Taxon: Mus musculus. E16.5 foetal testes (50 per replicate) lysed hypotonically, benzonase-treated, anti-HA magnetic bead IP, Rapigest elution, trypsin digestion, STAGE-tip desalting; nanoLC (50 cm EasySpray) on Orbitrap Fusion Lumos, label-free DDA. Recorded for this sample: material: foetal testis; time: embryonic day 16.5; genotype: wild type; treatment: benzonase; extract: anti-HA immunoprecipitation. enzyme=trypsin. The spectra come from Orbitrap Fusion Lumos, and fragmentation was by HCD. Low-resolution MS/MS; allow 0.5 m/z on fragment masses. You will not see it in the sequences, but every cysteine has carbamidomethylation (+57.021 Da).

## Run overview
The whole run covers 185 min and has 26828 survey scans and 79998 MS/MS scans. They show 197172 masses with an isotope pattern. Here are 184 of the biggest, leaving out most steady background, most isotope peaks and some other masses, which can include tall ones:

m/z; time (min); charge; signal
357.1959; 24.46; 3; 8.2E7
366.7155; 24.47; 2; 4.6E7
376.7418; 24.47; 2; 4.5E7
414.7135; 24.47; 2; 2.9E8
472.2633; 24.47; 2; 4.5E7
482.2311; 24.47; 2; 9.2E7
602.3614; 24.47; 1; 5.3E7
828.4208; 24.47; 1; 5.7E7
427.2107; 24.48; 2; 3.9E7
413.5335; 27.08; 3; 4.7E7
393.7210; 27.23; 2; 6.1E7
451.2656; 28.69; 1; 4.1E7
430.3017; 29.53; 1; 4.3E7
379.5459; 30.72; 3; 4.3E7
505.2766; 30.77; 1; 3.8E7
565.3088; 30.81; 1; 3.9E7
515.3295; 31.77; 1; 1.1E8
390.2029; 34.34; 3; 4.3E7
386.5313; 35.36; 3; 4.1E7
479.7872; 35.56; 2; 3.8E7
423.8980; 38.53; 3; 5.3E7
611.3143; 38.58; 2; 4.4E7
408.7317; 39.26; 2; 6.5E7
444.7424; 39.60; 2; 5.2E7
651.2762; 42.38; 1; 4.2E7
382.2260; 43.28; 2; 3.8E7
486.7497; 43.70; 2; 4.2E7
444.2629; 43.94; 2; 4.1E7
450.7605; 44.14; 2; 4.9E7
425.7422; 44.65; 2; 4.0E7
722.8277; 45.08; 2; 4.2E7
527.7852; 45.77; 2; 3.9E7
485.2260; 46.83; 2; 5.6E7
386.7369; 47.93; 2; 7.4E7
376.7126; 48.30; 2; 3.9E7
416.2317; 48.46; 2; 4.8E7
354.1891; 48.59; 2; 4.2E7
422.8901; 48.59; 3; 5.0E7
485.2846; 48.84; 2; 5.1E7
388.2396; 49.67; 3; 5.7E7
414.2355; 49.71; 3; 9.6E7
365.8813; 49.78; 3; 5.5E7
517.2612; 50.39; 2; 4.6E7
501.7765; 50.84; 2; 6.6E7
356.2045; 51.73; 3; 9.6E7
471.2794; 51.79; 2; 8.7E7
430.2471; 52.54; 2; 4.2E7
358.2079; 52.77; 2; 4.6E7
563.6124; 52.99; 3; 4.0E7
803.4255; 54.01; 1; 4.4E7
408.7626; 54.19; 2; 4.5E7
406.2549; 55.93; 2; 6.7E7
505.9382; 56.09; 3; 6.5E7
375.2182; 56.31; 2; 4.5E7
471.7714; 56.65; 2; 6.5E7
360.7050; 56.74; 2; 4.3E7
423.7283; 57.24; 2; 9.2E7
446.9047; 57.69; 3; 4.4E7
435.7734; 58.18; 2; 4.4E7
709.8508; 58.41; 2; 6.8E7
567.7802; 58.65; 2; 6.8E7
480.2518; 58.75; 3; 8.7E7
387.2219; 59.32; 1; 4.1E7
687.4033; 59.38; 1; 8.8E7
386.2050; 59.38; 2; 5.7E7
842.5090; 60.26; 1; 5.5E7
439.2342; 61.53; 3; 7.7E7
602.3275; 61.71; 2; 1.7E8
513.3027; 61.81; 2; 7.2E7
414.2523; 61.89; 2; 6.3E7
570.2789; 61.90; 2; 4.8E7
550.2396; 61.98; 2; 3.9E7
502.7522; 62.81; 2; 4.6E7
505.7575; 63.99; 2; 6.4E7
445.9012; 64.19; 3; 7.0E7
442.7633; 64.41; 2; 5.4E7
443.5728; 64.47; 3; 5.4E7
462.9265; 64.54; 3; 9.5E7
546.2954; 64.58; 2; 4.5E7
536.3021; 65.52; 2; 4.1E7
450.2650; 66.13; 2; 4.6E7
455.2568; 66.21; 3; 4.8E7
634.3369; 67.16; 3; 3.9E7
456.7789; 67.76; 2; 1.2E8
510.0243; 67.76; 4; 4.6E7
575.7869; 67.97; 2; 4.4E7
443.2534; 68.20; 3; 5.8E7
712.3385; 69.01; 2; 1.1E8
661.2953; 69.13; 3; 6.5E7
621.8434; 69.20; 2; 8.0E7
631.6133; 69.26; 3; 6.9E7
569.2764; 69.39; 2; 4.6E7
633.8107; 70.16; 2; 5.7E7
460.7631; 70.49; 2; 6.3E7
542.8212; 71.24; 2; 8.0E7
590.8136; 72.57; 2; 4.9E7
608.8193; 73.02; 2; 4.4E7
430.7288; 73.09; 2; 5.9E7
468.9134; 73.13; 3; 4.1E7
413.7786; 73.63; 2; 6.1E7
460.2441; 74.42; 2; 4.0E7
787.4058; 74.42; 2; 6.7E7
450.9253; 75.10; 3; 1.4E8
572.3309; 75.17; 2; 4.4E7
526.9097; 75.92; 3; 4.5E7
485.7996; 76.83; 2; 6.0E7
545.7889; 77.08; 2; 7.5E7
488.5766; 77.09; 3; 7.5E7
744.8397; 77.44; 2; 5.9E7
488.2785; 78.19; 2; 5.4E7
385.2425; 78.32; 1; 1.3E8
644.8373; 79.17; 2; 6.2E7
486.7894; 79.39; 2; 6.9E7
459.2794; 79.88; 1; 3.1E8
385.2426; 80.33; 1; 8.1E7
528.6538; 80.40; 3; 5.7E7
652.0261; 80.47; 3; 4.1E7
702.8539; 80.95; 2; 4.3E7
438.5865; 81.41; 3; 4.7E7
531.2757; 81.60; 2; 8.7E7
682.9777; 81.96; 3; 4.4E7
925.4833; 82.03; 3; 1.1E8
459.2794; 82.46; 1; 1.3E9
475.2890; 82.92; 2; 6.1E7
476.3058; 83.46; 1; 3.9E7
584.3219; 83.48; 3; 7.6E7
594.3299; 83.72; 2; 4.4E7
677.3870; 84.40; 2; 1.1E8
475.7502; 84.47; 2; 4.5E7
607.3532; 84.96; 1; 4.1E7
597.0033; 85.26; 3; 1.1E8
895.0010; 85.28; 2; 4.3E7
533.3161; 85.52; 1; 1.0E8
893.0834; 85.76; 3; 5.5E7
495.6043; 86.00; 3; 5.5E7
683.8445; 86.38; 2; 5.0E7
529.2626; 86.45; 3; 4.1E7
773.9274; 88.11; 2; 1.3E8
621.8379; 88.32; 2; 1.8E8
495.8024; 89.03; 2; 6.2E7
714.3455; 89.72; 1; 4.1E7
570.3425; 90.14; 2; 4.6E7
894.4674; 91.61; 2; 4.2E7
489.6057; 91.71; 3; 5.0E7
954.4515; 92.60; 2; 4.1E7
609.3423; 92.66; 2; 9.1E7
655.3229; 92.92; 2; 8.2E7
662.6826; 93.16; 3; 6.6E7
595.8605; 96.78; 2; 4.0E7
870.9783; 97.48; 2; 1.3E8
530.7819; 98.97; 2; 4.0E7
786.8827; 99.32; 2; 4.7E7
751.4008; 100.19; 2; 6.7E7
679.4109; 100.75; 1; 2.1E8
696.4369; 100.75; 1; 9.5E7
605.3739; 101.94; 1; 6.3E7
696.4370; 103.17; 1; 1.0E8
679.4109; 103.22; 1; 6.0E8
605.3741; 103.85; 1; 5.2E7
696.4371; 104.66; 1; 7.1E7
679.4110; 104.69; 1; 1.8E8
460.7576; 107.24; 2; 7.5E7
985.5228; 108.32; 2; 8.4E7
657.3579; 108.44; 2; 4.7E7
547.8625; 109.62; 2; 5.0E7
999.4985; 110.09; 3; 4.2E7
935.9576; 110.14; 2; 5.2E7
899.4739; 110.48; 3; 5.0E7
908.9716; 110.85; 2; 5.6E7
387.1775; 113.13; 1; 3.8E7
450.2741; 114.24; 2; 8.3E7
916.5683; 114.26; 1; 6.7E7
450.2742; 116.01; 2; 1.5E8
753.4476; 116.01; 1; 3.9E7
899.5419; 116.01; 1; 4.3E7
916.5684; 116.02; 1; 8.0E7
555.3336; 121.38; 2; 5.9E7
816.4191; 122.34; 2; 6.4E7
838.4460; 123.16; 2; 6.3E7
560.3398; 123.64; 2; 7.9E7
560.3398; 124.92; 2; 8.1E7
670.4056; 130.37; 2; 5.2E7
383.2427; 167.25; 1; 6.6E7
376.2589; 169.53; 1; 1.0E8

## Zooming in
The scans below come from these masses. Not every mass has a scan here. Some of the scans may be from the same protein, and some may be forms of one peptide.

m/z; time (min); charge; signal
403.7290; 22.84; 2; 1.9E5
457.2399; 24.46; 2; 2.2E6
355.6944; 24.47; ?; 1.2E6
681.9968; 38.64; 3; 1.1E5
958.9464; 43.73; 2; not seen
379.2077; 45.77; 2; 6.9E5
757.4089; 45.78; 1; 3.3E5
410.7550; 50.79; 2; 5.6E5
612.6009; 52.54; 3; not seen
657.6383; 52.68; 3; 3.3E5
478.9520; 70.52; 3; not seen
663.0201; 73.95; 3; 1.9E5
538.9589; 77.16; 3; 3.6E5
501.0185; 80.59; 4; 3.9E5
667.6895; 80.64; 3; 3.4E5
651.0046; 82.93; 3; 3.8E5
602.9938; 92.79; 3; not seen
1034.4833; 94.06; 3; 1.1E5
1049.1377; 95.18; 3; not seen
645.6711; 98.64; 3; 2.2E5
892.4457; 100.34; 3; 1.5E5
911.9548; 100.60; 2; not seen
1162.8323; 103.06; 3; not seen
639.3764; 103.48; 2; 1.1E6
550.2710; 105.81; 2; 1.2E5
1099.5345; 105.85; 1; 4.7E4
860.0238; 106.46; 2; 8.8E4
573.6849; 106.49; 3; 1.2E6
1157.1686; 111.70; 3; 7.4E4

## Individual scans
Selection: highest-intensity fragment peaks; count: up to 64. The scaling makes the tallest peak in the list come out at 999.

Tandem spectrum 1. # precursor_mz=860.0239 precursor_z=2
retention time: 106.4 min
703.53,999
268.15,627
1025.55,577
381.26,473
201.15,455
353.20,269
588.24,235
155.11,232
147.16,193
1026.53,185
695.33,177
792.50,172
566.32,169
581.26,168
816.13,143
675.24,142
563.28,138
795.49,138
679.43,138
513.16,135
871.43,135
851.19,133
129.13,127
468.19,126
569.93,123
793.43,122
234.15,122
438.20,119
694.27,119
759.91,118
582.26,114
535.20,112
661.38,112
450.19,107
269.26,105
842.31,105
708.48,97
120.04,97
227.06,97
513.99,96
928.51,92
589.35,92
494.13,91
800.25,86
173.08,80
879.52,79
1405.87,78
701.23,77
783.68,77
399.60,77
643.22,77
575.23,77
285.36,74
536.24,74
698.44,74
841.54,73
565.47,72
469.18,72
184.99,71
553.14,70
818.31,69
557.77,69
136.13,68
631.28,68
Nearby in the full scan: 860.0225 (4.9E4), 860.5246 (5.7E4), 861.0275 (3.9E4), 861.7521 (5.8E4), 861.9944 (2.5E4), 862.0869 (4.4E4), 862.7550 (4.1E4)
Annotation:
  147.16 y1 +K
  234.15 y2 +S
  588.24 y5 +KLI
  871.43 y8 +PAD
  928.51 y9 +G
  1025.55 y10 +P
  513.16 y10 2+
  569.93 y11 2+ +L
  1405.87 y14 +PGL
  759.91 y15 2+ +L
  201.15 b2 +SL
  468.19 b5 +LPG
  581.26 b6 +L
  694.27 b7 +L
  129.13 y1-H2O
  450.19 b5-H2O
  563.28 b6-H2O
  173.08 a2
  553.14 a6
  703.53 y6 or y14 2+
  851.19 p-H2O 2+
  589.35 y5 iso1
  1026.53 y10 iso1
Candidate sequences:
1. SLLPGLLPGPADKLISK, probability 99%

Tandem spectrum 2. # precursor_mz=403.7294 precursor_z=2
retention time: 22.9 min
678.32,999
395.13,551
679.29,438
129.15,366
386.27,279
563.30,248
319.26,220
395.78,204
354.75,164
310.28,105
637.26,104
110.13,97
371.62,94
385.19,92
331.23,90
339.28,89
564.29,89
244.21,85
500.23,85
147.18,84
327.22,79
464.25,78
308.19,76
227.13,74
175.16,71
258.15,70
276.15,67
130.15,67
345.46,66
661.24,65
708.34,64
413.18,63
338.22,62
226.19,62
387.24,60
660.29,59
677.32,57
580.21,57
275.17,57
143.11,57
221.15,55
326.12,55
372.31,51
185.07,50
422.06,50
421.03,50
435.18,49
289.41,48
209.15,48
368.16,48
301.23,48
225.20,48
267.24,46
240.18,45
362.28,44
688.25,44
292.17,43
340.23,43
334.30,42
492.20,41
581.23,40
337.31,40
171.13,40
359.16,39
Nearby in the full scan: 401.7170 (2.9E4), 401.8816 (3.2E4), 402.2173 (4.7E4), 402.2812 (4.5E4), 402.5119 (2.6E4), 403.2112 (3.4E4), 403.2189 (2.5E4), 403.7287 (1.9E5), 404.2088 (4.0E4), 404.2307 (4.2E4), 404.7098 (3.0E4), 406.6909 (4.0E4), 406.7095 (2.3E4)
Annotation: no ion series assigned
Candidate sequences: no peptide assigned

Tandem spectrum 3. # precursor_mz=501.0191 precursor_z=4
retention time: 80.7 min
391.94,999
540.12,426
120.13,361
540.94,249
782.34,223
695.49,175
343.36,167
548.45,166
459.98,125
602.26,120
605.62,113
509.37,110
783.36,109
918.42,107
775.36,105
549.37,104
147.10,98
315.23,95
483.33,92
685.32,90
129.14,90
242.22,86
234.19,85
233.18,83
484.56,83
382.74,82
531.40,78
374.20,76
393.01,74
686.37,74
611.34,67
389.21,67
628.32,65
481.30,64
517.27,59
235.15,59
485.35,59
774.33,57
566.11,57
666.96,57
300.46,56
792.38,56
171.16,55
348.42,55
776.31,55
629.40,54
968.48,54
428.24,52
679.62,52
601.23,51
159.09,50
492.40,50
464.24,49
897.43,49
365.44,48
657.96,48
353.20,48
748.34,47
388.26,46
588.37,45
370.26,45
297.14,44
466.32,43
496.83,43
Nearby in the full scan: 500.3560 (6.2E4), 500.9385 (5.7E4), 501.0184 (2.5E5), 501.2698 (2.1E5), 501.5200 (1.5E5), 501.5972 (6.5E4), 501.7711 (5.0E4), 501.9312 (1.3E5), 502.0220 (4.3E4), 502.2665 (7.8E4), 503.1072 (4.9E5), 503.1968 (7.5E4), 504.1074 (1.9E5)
Annotation:
  147.10 y1 +K
  234.19 y2 +S
  685.32 y6
  343.36 y6 2+
  782.34 y7 +P
  391.94 y7 2+
  897.43 y8 +D
  968.48 y9 +A
  605.62 y11 2+ +LQ
  370.26 b3 +QKL
  792.38 b6 +FQF
  353.20 b3-NH3
  628.32 b5-NH3
  129.14 y1-H2O or b2 2+
  775.36 b6-NH3 or b13-H2O 2+
  120.13 immonium F
  783.36 y7 iso1
Candidate sequences:
1. QKLFQFLQADPHNSLSK, probability 99%

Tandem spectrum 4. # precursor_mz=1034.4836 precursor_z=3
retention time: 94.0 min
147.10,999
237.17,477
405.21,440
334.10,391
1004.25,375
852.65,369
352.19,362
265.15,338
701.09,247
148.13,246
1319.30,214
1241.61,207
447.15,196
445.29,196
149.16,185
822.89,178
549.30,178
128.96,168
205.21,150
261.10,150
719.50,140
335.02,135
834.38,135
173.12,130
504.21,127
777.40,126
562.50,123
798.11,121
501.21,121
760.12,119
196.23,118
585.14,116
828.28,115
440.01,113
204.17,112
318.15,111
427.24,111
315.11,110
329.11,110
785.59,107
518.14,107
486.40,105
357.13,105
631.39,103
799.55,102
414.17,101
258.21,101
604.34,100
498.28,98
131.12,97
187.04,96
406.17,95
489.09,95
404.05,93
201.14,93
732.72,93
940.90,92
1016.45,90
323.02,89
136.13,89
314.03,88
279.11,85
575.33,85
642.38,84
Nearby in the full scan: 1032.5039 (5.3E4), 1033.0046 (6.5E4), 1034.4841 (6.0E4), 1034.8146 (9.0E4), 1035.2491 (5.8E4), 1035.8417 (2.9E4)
Annotation:
  147.10 y1 +K
  261.10 y2 +N
  131.12 y2 2+
  318.15 y3 +G
  405.21 y4 +S
  518.14 y5 +L
  631.39 y6 +L
  1004.25 y19 2+
  1319.30 y26 2+
  265.15 b2 +TY
  352.19 b3 +S
  501.21 y5-NH3
  334.10 b3-H2O
  447.15 b4-H2O
  504.21 b5-H2O
  237.17 a2
  136.13 immonium Y
  406.17 y4 iso1
Candidate sequences:
1. TYSIGVCTAAAGLDQEGCKDGGVCLLSGNK, probability 90%

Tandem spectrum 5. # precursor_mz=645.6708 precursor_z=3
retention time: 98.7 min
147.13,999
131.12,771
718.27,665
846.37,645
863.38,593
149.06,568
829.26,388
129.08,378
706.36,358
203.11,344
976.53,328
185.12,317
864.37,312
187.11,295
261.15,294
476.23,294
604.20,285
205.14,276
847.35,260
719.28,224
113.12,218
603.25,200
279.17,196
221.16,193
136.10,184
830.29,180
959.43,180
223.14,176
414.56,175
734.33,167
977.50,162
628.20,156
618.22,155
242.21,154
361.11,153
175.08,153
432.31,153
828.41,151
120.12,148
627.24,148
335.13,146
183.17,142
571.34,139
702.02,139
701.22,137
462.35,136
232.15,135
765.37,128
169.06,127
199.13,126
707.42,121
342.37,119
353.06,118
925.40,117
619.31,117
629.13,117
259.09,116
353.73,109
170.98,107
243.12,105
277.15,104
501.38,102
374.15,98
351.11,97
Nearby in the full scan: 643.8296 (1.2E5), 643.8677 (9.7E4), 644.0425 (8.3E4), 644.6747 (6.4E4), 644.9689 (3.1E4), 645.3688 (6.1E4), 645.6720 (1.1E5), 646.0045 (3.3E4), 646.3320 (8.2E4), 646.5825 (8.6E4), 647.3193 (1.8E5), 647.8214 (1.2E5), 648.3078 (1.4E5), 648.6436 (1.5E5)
Annotation:
  175.08 y1 +R
  232.15 y2 +G
  361.11 y3 +E
  476.23 y4 +D
  604.20 y5 +Q
  718.27 y6 +N
  846.37 y7 +Q
  959.43 y8 +L
  603.25 b5
  734.33 b6 +M
  863.38 b7 +E
  432.31 b7 2+
  976.53 b8 +L
  701.22 y6-NH3
  829.26 y7-NH3
  706.36 a6
  136.10 immonium Y
  719.28 y6 iso1
  830.29 y7-NH3 iso1
  847.35 y7 iso1
  864.37 b7 iso1
  977.50 b8 iso1
Candidate sequences:
1. KVLYVMELLQNQDEGR, probability 99%

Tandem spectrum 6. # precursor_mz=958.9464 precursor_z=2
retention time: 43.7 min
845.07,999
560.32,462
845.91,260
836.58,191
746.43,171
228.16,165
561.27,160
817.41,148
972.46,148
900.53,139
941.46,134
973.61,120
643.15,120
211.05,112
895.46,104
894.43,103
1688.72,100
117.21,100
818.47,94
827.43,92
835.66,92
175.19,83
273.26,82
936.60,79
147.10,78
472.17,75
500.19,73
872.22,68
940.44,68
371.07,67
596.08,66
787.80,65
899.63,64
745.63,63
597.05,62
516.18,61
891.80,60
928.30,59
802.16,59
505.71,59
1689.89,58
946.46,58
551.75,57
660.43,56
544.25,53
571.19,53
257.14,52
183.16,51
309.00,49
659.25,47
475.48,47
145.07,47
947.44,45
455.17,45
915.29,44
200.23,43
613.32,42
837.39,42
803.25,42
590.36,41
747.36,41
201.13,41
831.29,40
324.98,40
Annotation:
  175.19 y1 +R
  560.32 y4 +PCK
  659.25 y5 +V
  746.43 y6 +S
  817.41 y7 +A
  946.46 y8 +E
  1688.72 y15
  845.07 y15 2+
  228.16 b2 +VQ
  211.05 b2-NH3
  200.23 a2
  561.27 y4 iso1
  747.36 y6 iso1
  818.47 y7 iso1
  1689.89 y15 iso1
Candidate sequences:
1. VQPTGDENEEASVPCKR selected as M+1, probability 99%

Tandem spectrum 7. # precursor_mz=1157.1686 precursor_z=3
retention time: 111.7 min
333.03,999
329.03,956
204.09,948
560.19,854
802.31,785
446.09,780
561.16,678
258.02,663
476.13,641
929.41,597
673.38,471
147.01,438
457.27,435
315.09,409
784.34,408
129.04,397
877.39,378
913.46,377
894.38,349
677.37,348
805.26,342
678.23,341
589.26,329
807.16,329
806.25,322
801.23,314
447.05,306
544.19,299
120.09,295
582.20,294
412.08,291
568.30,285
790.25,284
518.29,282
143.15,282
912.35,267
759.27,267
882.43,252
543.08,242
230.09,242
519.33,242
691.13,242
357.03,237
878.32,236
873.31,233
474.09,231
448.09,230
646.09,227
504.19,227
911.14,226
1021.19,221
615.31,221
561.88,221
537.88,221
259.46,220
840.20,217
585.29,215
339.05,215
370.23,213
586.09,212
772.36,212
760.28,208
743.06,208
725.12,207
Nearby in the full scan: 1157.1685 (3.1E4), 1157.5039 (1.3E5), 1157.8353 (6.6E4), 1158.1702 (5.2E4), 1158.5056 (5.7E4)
Annotation:
  147.01 y1 +K
  204.09 y2 +G
  446.09 y4 +LE
  560.19 y5 +N
  673.38 y6 +L
  801.23 y7 +Q
  929.41 y8 +Q
  1021.19 b9
  129.04 y1-H2O
  333.03 b3 or y3
  120.09 immonium F
  447.05 y4 iso1
Candidate sequences:
1. DGCSEQESQPCAFIGIGNSDQEMQQLNLEGK, probability 90%

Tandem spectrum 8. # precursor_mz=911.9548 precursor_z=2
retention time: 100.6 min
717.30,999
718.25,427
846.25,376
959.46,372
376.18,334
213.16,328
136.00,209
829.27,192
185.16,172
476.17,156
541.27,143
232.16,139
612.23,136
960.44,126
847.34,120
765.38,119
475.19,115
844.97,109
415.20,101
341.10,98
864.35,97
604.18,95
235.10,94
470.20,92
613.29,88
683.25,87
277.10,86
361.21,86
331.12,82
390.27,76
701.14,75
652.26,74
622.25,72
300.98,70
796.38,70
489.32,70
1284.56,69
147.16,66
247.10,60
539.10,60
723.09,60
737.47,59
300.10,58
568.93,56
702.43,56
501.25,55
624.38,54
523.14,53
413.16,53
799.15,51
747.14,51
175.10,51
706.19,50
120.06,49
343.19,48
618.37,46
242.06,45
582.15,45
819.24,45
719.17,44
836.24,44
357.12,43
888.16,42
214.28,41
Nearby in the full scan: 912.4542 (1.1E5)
Relative to scan 5, the neutral mass is about 112.10 Da lighter. Shared peaks include scan 5's y1, y2, y3, y4, y5, y7 and y8. Moved by the same mass: that scan's b6 to 622.25 (b5 here), b8 to 864.35 (b7 here).
Annotation:
  175.10 y1 +R
  232.16 y2 +G
  361.21 y3 +E
  476.17 y4 +D
  604.18 y5 +Q
  846.25 y7 +QN
  959.46 y8 +L
  213.16 b2 +VL
  376.18 b3 +Y
  475.19 b4 +V
  622.25 b5 +M(ox)
  864.35 b7 +EL
  343.19 y3-H2O
  829.27 y7-NH3
  185.16 a2
  136.00 immonium Y
  847.34 y7 iso1
  960.44 y8 iso1
Candidate sequences:
1. VLYVM(ox)ELLQNQDEGR, probability 99%

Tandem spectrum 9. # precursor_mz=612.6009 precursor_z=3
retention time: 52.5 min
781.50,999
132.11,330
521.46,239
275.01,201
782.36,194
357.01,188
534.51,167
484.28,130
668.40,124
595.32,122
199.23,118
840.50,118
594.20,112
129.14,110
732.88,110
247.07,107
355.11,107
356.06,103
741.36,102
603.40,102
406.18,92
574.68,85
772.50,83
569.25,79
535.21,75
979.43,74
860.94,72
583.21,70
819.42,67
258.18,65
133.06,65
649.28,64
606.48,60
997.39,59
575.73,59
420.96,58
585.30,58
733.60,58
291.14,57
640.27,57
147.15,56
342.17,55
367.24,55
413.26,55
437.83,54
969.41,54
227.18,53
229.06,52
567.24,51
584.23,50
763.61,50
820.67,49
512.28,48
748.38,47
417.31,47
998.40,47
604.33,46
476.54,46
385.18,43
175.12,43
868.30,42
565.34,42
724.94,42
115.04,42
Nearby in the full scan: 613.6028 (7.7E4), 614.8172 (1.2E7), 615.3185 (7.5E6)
Annotation:
  147.15 y1 +K
  291.14 y3 +GS
  406.18 y4 +N(deam)
  534.51 y5 +K
  649.28 y6 +D
  748.38 y7 +V
  819.42 y8 +A
  979.43 y9 +C
  668.40 y13 2+
  732.88 y14 2+ +E
  781.50 y15 2+ +P
  521.46 y15 3+
  574.68 y16 3+ +C
  275.01 b2 +NC
  594.20 b11 2+
  129.14 y1-H2O
  772.50 y15-H2O 2+
  355.11 b3-NH3
  484.28 b4-NH3
  741.36 b7-NH3
  247.07 a2
Candidate sequences:
1. NCPEDAAVCAVDKN(deam)GSK, probability 98%

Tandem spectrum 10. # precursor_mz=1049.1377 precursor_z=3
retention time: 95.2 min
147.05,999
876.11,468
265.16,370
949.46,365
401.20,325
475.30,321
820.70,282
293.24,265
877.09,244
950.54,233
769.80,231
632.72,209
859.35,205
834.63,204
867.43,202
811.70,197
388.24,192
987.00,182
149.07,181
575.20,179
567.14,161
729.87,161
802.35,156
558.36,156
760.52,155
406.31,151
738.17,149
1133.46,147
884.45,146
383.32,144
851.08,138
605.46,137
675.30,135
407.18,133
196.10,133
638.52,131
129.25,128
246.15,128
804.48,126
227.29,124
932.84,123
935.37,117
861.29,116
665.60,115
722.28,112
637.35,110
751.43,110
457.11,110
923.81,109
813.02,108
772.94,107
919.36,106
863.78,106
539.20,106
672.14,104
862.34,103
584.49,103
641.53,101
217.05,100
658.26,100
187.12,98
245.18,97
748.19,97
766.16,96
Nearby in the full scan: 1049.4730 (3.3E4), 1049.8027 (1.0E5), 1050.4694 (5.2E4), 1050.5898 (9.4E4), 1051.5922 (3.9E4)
Annotation:
  147.05 y1 +K
  388.24 y3 +LQ
  751.43 y6 +FSE
  949.46 y8 +PT
  475.30 y8 2+
  1133.46 y10 +PS
  804.48 y14 2+
  293.24 b2 +EY
  406.31 b3 +L
  766.16 b6 +AEC
  769.80 b12 2+
  834.63 b13 2+ +E
  748.19 b6-H2O
  876.11 b14-H2O 2+
  265.16 a2
  950.54 y8 iso1
Candidate sequences:
1. EYLAECRDQEDEETIMPSPTFSELQK, probability 90%

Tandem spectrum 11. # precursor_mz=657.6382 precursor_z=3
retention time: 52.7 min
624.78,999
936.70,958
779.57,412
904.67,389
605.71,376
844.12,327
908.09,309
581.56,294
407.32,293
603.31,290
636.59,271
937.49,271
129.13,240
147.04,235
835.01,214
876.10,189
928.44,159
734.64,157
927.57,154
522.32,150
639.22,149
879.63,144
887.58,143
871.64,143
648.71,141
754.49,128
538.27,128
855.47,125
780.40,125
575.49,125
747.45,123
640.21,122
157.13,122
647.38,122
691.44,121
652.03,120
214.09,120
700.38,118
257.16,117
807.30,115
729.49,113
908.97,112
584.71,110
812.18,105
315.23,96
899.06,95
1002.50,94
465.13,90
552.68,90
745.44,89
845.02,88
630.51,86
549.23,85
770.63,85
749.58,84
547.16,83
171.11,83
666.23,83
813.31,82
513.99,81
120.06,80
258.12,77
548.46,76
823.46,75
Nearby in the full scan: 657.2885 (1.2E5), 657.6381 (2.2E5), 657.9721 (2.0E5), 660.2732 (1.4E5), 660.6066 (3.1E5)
Annotation:
  147.04 y1 +K
  538.27 y4 +DM(ox)E
  666.23 y5 +K
  636.59 y10 2+
  779.57 y13 2+ +GTK
  844.12 y14 2+ +E
  879.63 y15 2+ +A
  908.09 y16 2+ +G
  605.71 y16 3+
  936.70 y17 2+ +G
  624.78 y17 3+
  157.13 b2 +VG
  214.09 b3 +G
  129.13 a2 or y1-H2O
  407.32 b9 2+ or y6 2+
  522.32 b11 2+ or y8 2+
  700.38 b8 or y11 2+
  928.44 y7 or b10
  120.06 immonium F
Candidate sequences:
1. VGGAEGTKLDDDFKDM(ox)EK, probability 99%

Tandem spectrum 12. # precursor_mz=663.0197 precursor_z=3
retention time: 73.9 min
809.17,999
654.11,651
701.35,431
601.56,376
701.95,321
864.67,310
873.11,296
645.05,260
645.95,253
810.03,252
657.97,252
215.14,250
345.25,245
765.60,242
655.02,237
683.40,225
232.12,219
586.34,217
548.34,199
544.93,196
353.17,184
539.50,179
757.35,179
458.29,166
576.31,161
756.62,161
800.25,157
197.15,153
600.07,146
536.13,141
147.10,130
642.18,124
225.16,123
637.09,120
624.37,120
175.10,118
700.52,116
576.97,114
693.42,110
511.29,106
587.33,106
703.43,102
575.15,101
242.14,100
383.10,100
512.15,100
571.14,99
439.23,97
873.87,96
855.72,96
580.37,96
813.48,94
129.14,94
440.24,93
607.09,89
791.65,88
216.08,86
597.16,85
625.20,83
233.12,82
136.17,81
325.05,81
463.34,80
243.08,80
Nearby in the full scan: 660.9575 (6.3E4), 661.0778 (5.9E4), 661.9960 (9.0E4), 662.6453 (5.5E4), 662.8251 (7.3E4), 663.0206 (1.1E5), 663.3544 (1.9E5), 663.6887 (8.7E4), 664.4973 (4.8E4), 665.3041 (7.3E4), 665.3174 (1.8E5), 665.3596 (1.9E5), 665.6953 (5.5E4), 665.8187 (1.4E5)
Annotation:
  175.10 y1 +R
  575.15 y5
  703.43 y6 +K
  544.93 y9 2+ +QQE
  601.56 y10 2+ +L
  657.97 y11 2+ +L
  701.35 y12 2+ +S
  765.60 y13 2+ +Q
  809.17 y14 2+ +S
  873.11 y15 2+ +Q
  458.29 b4
  586.34 b5 +Q
  225.16 b2-H2O
  353.17 b3-H2O
  215.14 a2
  587.33 b5 iso1
Candidate sequences:
1. ELQSQSLLQQEKELSAR, probability 99%

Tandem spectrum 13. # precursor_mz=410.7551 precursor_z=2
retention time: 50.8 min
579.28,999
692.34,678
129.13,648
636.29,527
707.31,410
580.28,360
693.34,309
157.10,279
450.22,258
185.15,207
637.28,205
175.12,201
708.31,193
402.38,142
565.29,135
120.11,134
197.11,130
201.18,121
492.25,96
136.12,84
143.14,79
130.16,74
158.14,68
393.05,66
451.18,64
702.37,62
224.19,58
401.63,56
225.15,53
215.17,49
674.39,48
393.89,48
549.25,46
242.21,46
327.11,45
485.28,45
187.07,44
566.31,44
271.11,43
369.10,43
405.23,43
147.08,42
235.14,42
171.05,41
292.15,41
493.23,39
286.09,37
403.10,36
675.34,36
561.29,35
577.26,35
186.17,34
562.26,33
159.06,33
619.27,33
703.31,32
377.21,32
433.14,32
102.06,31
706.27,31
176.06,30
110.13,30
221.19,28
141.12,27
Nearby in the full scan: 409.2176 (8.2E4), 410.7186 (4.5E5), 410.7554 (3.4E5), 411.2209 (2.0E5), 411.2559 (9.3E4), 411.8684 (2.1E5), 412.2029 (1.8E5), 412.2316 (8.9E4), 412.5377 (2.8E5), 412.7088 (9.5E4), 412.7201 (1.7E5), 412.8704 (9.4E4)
Annotation:
  175.12 y1 +R
  492.25 y4 +GFL
  579.28 y5 +S
  692.34 y6 +L
  242.21 b2 +KL
  157.10 y1-H2O
  271.11 y2-NH3
  561.29 y5-H2O
  674.39 y6-H2O
  224.19 b2-H2O
  369.10 b4-NH3
  120.11 immonium F
  493.23 y4 iso1
  580.28 y5 iso1
  693.34 y6 iso1
Candidate sequences:
1. KLSGFLR, probability 95%

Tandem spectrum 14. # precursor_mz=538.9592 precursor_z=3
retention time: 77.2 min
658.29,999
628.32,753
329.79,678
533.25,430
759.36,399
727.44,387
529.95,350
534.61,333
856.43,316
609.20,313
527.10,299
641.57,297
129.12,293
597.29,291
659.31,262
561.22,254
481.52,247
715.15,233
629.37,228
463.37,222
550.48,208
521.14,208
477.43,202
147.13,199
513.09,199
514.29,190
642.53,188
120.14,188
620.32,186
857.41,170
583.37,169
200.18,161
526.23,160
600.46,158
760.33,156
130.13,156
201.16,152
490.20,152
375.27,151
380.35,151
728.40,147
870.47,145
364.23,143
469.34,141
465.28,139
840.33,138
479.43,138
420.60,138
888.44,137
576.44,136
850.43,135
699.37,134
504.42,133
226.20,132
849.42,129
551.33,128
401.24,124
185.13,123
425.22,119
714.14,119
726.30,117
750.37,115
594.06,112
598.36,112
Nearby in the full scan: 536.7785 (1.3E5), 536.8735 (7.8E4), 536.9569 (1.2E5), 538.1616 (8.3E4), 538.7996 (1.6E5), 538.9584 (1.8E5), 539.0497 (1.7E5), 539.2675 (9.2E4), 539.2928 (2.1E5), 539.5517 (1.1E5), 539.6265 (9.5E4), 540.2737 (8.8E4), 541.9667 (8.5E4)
Annotation:
  375.27 y3 +VTR
  490.20 y4 +D
  561.22 y5 +A
  658.29 y6 +P
  329.79 y6 2+
  759.36 y7 +T
  380.35 y7 2+
  888.44 y8 +E
  401.24 b3 +RML
  628.32 b5 +LN
  727.44 b6 +V
  364.23 b6 2+
  856.43 b7 +E
  479.43 b8 2+ +T
  129.12 a1
  699.37 a6
  533.25 p-H2O 3+
  629.37 b5 iso1
  659.31 y6 iso1
  728.40 b6 iso1
  760.33 y7 iso1
  857.41 b7 iso1
Candidate sequences:
1. RMLLNVETPADVTR, probability 99%

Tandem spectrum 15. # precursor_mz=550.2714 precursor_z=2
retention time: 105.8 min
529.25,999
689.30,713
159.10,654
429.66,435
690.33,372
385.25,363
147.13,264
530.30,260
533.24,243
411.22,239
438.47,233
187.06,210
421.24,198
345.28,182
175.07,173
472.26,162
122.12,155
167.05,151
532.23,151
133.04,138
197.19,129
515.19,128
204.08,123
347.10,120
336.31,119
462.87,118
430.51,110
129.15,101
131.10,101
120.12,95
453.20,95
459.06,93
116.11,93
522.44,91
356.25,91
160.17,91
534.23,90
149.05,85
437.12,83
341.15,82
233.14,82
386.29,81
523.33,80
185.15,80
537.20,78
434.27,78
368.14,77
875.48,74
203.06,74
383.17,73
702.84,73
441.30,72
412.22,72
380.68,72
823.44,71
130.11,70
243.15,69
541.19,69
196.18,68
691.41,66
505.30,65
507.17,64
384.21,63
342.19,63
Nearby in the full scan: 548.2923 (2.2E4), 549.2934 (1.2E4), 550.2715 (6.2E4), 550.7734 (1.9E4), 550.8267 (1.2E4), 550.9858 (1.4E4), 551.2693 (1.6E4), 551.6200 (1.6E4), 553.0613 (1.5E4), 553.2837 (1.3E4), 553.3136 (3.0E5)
Annotation:
  175.07 y1 +R
  385.25 y3 +PI
  472.26 y4 +S
  529.25 y5 +G
  689.30 y6 +C
  345.28 y6 2+
  875.48 y7 +W
  438.47 y7 2+
  411.22 b3 +(pyro)-QIW
  368.14 y3-NH3
  197.19 a2
  383.17 a3
  541.19 p-H2O 2+
  159.10 immonium W
  386.29 y3 iso1
  412.22 b3 iso1
  530.30 y5 iso1
  690.33 y6 iso1
Candidate sequences:
1. (pyro)-QIWCGSPIR, probability 99%

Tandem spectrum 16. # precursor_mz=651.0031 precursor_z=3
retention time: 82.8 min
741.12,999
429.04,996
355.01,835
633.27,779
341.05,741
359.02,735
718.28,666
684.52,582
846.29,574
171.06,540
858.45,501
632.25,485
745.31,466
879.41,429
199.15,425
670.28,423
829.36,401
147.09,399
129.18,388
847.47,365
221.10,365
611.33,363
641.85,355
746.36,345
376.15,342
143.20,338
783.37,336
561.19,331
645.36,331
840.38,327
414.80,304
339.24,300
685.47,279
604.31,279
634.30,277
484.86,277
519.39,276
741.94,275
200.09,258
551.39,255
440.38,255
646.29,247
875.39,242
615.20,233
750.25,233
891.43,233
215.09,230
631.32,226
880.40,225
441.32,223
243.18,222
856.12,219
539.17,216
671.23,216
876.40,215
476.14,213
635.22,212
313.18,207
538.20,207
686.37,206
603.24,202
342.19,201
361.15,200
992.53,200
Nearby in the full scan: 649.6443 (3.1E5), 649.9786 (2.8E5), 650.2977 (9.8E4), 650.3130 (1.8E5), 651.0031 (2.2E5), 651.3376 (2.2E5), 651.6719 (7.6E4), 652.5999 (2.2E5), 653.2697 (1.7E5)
Relative to scan 5, the neutral mass is about 16.00 Da heavier. Shared peaks include scan 5's b5, y3, y4, y5, y6 and y7. Shifted by that mass, divided by the ion's charge: that scan's b6 to 750.25, b7 to 879.41, b7 2+ to 440.38, b8 to 992.53.
Annotation:
  361.15 y3 +EGR
  476.14 y4 +D
  604.31 y5 +Q
  718.28 y6 +N
  846.29 y7 +Q
  341.05 b3 +KVL
  171.06 b3 2+
  603.24 b5 +YV
  750.25 b6 +M(ox)
  879.41 b7 +E
  440.38 b7 2+
  992.53 b8 +L
  215.09 y2-NH3
  313.18 a3
  847.47 y7 iso1
  880.40 b7 iso1
Candidate sequences:
1. KVLYVM(ox)ELLQNQDEGR, probability 99%

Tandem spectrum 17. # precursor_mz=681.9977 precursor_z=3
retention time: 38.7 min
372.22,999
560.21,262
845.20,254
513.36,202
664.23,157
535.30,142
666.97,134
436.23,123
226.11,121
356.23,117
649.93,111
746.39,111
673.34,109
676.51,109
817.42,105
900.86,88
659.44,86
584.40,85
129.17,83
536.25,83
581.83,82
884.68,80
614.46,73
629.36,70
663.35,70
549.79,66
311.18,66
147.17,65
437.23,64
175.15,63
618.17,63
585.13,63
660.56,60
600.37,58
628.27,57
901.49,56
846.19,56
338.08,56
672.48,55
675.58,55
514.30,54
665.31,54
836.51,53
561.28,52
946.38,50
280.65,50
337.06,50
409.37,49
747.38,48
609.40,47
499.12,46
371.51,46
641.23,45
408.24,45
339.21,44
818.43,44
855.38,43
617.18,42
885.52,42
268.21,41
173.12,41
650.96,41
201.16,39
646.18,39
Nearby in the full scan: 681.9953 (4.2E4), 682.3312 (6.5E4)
Annotation:
  175.15 y1 +R
  560.21 y4 +PCK
  280.65 y4 2+
  659.44 y5 +V
  746.39 y6 +S
  817.42 y7 +A
  946.38 y8 +E
  845.20 y15 2+
  356.23 b3 +KVQ
  855.38 b8
  549.79 b10 2+ +NE
  614.46 b11 2+ +E
  649.93 b12 2+ +A
  436.23 b4-NH3
  561.28 y4 iso1
  747.38 y6 iso1
  818.43 y7 iso1
Candidate sequences:
1. KVQPTGDENEEASVPCKR, probability 90%

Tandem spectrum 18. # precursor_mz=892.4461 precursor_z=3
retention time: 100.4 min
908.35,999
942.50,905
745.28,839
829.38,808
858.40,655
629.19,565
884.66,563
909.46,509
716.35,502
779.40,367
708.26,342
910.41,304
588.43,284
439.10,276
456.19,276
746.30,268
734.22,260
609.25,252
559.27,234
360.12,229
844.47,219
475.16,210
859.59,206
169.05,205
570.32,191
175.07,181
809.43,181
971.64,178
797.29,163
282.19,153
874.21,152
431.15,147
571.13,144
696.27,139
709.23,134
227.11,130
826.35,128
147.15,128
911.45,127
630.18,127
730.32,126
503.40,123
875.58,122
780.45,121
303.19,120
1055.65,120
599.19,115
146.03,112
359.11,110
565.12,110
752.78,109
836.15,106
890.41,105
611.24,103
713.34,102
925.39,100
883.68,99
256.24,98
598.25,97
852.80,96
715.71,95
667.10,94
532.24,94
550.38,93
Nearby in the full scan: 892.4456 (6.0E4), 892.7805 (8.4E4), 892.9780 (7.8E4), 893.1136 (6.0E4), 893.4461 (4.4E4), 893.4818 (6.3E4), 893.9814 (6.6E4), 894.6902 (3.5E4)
Annotation:
  175.07 y1 +R
  303.19 y2 +Q
  431.15 y3 +Q
  559.27 y4 +Q
  745.28 y5 +W
  858.40 y6 +I
  971.64 y7 +L
  570.32 y9 2+ +PA
  836.15 y13 2+
  884.66 y14 2+ +P
  609.25 b5
  708.26 b6 +V
  779.40 b7 +A
  908.35 b8 +E
  503.40 b9 2+ +P
  852.80 b15 2+
  890.41 b8-H2O
  709.23 b6 iso1
  746.30 y5 iso1
  780.45 b7 iso1
  859.59 y6 iso1
Candidate sequences:
1. LTEHQVAEPPEDW(kyn)PALIWQQQR, probability 85%

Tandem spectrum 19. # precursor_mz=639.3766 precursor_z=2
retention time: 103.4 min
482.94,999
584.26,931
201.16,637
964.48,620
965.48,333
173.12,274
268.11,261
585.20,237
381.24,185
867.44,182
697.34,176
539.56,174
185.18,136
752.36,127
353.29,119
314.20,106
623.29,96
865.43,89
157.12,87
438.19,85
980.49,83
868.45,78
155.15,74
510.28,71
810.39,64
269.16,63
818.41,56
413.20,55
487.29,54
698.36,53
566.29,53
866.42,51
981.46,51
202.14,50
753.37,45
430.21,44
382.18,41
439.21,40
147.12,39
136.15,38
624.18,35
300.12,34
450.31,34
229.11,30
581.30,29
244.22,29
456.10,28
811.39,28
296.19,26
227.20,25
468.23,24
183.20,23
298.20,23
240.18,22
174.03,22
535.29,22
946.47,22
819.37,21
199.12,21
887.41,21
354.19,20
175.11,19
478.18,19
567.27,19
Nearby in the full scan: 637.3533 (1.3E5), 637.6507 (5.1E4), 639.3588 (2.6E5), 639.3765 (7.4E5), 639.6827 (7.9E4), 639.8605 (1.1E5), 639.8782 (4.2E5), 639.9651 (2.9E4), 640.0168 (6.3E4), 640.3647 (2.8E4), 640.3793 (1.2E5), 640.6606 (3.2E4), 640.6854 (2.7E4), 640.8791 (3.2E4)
Relative to scan 1, the neutral mass is about 441.29 Da lighter. The peaks in common include scan 1's b2, b5, b6 and y1. Moved by the same mass, divided by the ion's charge: scan 1's y8 to 430.21 (y4 here), y9 to 487.29 (y5 here), y10 to 584.26 (y6 here), y14 to 964.48 (y10 here), y15 2+ to 539.56 (y11 2+ here).
Annotation:
  147.12 y1 +K
  430.21 y4 +PAD
  487.29 y5 +G
  584.26 y6 +P
  697.34 y7 +L
  810.39 y8 +L
  867.44 y9 +G
  964.48 y10 +P
  482.94 y10 2+
  539.56 y11 2+ +L
  201.16 b2 +SL
  314.20 b3 +L
  468.23 b5 +PG
  581.30 b6 +L
  413.20 y4-NH3
  566.29 y6-H2O
  946.47 y10-H2O
  183.20 b2-H2O
  296.19 b3-H2O
  450.31 b5-H2O
  173.12 a2
  585.20 y6 iso1
  698.36 y7 iso1
  811.39 y8 iso1
  868.45 y9 iso1
  965.48 y10 iso1
Candidate sequences:
1. SLLPGLLPGPADK, probability 99%

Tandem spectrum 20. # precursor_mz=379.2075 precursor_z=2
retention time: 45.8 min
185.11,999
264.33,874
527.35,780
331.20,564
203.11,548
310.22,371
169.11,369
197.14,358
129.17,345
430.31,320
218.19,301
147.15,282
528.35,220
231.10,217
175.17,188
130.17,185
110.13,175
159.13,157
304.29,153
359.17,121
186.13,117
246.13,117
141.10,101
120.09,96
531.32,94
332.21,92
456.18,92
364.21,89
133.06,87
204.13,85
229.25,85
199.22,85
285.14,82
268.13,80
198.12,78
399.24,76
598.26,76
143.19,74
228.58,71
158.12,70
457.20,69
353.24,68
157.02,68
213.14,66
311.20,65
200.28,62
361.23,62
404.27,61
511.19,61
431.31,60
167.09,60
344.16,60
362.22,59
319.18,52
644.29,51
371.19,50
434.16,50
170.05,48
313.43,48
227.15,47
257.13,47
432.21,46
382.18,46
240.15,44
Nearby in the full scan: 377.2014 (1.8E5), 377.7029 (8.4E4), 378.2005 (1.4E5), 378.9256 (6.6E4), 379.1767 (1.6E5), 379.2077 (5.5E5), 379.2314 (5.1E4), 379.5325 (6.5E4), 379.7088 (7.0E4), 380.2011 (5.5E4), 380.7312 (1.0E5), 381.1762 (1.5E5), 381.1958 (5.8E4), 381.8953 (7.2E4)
Annotation:
  147.15 y1 +K
  218.19 y2 +A
  331.20 y3 +L
  430.31 y4 +V
  527.35 y5 +P
  264.33 y5 2+
  231.10 b2 +DD
  129.17 y1-H2O
  213.14 b2-H2O
  310.22 b3-H2O
  203.11 a2
  399.24 a4
  431.31 y4 iso1
  528.35 y5 iso1
Candidate sequences:
1. DDPVLAK, probability 99%

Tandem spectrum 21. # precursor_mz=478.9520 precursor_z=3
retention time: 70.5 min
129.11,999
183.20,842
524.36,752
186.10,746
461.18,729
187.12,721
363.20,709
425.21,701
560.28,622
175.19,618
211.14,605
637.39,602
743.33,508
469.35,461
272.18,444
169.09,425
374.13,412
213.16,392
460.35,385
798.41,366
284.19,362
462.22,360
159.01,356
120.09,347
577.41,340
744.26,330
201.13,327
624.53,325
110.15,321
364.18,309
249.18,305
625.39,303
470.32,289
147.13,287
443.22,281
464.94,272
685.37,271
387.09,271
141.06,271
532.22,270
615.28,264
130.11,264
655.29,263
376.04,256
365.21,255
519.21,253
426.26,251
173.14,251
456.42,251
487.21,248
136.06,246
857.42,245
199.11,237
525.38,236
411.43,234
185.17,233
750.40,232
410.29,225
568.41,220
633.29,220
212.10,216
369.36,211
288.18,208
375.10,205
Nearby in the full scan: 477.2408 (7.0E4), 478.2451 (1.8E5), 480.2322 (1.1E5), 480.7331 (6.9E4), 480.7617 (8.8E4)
Annotation:
  175.19 y1 +R
  288.18 y2 +I
  425.21 y3 +H
  524.36 y4 +V
  637.39 y5 +L
  750.40 y6 +I
  376.04 y6 2+
  186.10 b2 +GK
  685.37 b6
  798.41 b7 +I
  456.42 b8 2+ +L
  410.29 b4-NH3
  110.15 immonium H
  426.26 y3 iso1
  525.38 y4 iso1
Candidate sequences:
1. GKIQEEILVHIR, probability 99%

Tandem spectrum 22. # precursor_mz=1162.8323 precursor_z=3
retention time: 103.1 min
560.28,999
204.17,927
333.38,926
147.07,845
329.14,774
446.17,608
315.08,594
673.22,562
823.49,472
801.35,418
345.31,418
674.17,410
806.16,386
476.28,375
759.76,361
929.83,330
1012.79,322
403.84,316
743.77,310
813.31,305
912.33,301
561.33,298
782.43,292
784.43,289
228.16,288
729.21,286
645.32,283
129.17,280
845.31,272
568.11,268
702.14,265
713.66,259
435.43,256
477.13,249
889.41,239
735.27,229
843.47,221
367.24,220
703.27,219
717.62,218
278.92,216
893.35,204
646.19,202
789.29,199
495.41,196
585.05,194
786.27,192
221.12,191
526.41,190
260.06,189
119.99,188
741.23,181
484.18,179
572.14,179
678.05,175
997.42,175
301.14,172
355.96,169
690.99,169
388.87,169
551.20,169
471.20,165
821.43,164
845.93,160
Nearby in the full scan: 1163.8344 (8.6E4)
Annotation:
  147.07 y1 +K
  204.17 y2 +G
  333.38 y3 +E
  446.17 y4 +L
  560.28 y5 +N
  673.22 y6 +L
  801.35 y7 +Q
  806.16 b7
  893.35 b8 +S
  129.17 y1-H2O
  784.43 y7-NH3
  789.29 b7-NH3
  315.08 b3-H2O or y3-H2O
  119.99 immonium F
  561.33 y5 iso1
Candidate sequences:
1. DGCSEQESQPCAFIGIGNSDQEM(ox)QQLNLEGK selected as M+1, probability 70%
2. DGCSEQESQPCAFIGIGN(deam)SDQEM(ox)QQLNLEGK, probability 10%

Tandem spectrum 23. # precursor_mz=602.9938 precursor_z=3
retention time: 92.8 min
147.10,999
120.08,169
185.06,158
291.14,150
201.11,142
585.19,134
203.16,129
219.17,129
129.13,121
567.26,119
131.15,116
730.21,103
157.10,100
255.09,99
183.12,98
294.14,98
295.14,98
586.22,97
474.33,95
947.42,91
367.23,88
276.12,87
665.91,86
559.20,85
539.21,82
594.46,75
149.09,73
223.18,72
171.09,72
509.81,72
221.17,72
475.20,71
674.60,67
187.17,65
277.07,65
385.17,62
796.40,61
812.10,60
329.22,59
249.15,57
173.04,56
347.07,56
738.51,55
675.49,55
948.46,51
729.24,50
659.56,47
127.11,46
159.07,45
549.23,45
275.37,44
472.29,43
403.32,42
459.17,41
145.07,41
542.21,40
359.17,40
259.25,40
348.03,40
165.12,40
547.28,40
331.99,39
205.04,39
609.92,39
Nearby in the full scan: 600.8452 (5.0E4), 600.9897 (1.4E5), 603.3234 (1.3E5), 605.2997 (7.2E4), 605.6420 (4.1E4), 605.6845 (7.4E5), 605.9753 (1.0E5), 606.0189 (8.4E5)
Annotation:
  147.10 y1 +K
  294.14 y2 +F
  205.04 y3 2+ +D
  947.42 y8
  474.33 y8 2+
  509.81 y9 2+ +A
  559.20 y10 2+ +V
  609.92 y11 2+ +T
  738.51 y13 2+ +QE
  812.10 y14 2+ +F
  185.06 b2 +AL
  129.13 y1-H2O
  276.12 y2-H2O
  157.10 a2
  120.08 immonium F
  948.46 y8 iso1
Candidate sequences:
1. ALFQETVAPAIEKDFK, probability 99%

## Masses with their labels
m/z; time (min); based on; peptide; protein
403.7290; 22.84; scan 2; unassigned; -
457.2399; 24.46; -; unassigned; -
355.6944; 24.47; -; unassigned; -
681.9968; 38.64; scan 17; KVQPTGDENEEASVPCKR; Riox2
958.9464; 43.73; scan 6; VQPTGDENEEASVPCKR selected as M+1; Riox2
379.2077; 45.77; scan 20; DDPVLAK; Riox2
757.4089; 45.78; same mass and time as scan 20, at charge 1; DDPVLAK; Riox2
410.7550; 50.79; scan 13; KLSGFLR; Riox2
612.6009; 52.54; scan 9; NCPEDAAVCAVDKN(deam)GSK; Igf2r
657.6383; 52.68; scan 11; VGGAEGTKLDDDFKDM(ox)EK; Sh3gl1
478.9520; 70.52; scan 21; GKIQEEILVHIR; Edc4
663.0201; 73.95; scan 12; ELQSQSLLQQEKELSAR; Hmmr
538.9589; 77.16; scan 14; RMLLNVETPADVTR; Riox2
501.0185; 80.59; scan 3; QKLFQFLQADPHNSLSK; Edc4
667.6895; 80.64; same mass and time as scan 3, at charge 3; QKLFQFLQADPHNSLSK; Edc4
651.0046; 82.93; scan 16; KVLYVM(ox)ELLQNQDEGR; Edc4
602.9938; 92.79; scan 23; ALFQETVAPAIEKDFK; Mrpl41
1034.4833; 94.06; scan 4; TYSIGVCTAAAGLDQEGCKDGGVCLLSGNK; a variant or close relative of Igf2r
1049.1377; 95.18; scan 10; EYLAECRDQEDEETIMPSPTFSELQK; Peg3
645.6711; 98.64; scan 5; KVLYVMELLQNQDEGR; Edc4
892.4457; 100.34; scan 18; LTEHQVAEPPEDW(kyn)PALIWQQQR; Edc4
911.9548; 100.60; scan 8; VLYVM(ox)ELLQNQDEGR; Edc4
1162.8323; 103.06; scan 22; DGCSEQESQPCAFIGIGNSDQEM(ox)QQLNLEGK selected as M+1 (uncertain); Rbpj, if the peptide is right
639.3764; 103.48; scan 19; SLLPGLLPGPADK; Edc4
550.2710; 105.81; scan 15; (pyro)-QIWCGSPIR; Riox2
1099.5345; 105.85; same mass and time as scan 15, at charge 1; (pyro)-QIWCGSPIR; Riox2
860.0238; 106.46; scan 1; SLLPGLLPGPADKLISK; Edc4
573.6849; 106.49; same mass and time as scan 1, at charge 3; SLLPGLLPGPADKLISK; Edc4
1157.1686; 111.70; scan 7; DGCSEQESQPCAFIGIGNSDQEMQQLNLEGK; Rbpj

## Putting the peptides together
- Scans 1, 3, 5, 8, 16, 18, 19 and 21: 7 peptides of Enhancer of mRNA-decapping protein 4 (Edc4, Q3UJB9). These scans cover residues 211-222, 429-444, 683-699, 943-964 and 1372-1388 of its 1406 residues.
- Scans 4 and 9: 2 peptides of Cation-independent mannose-6-phosphate receptor (Igf2r, Q07113) or of its close relatives.
- Scans 6, 13, 14, 15, 17 and 20: 6 peptides of Ribosomal oxygenase 2 (Riox2, Q8CD15). These scans cover residues 4-21, 69-75, 293-313 and 429-437 of its 465 residues.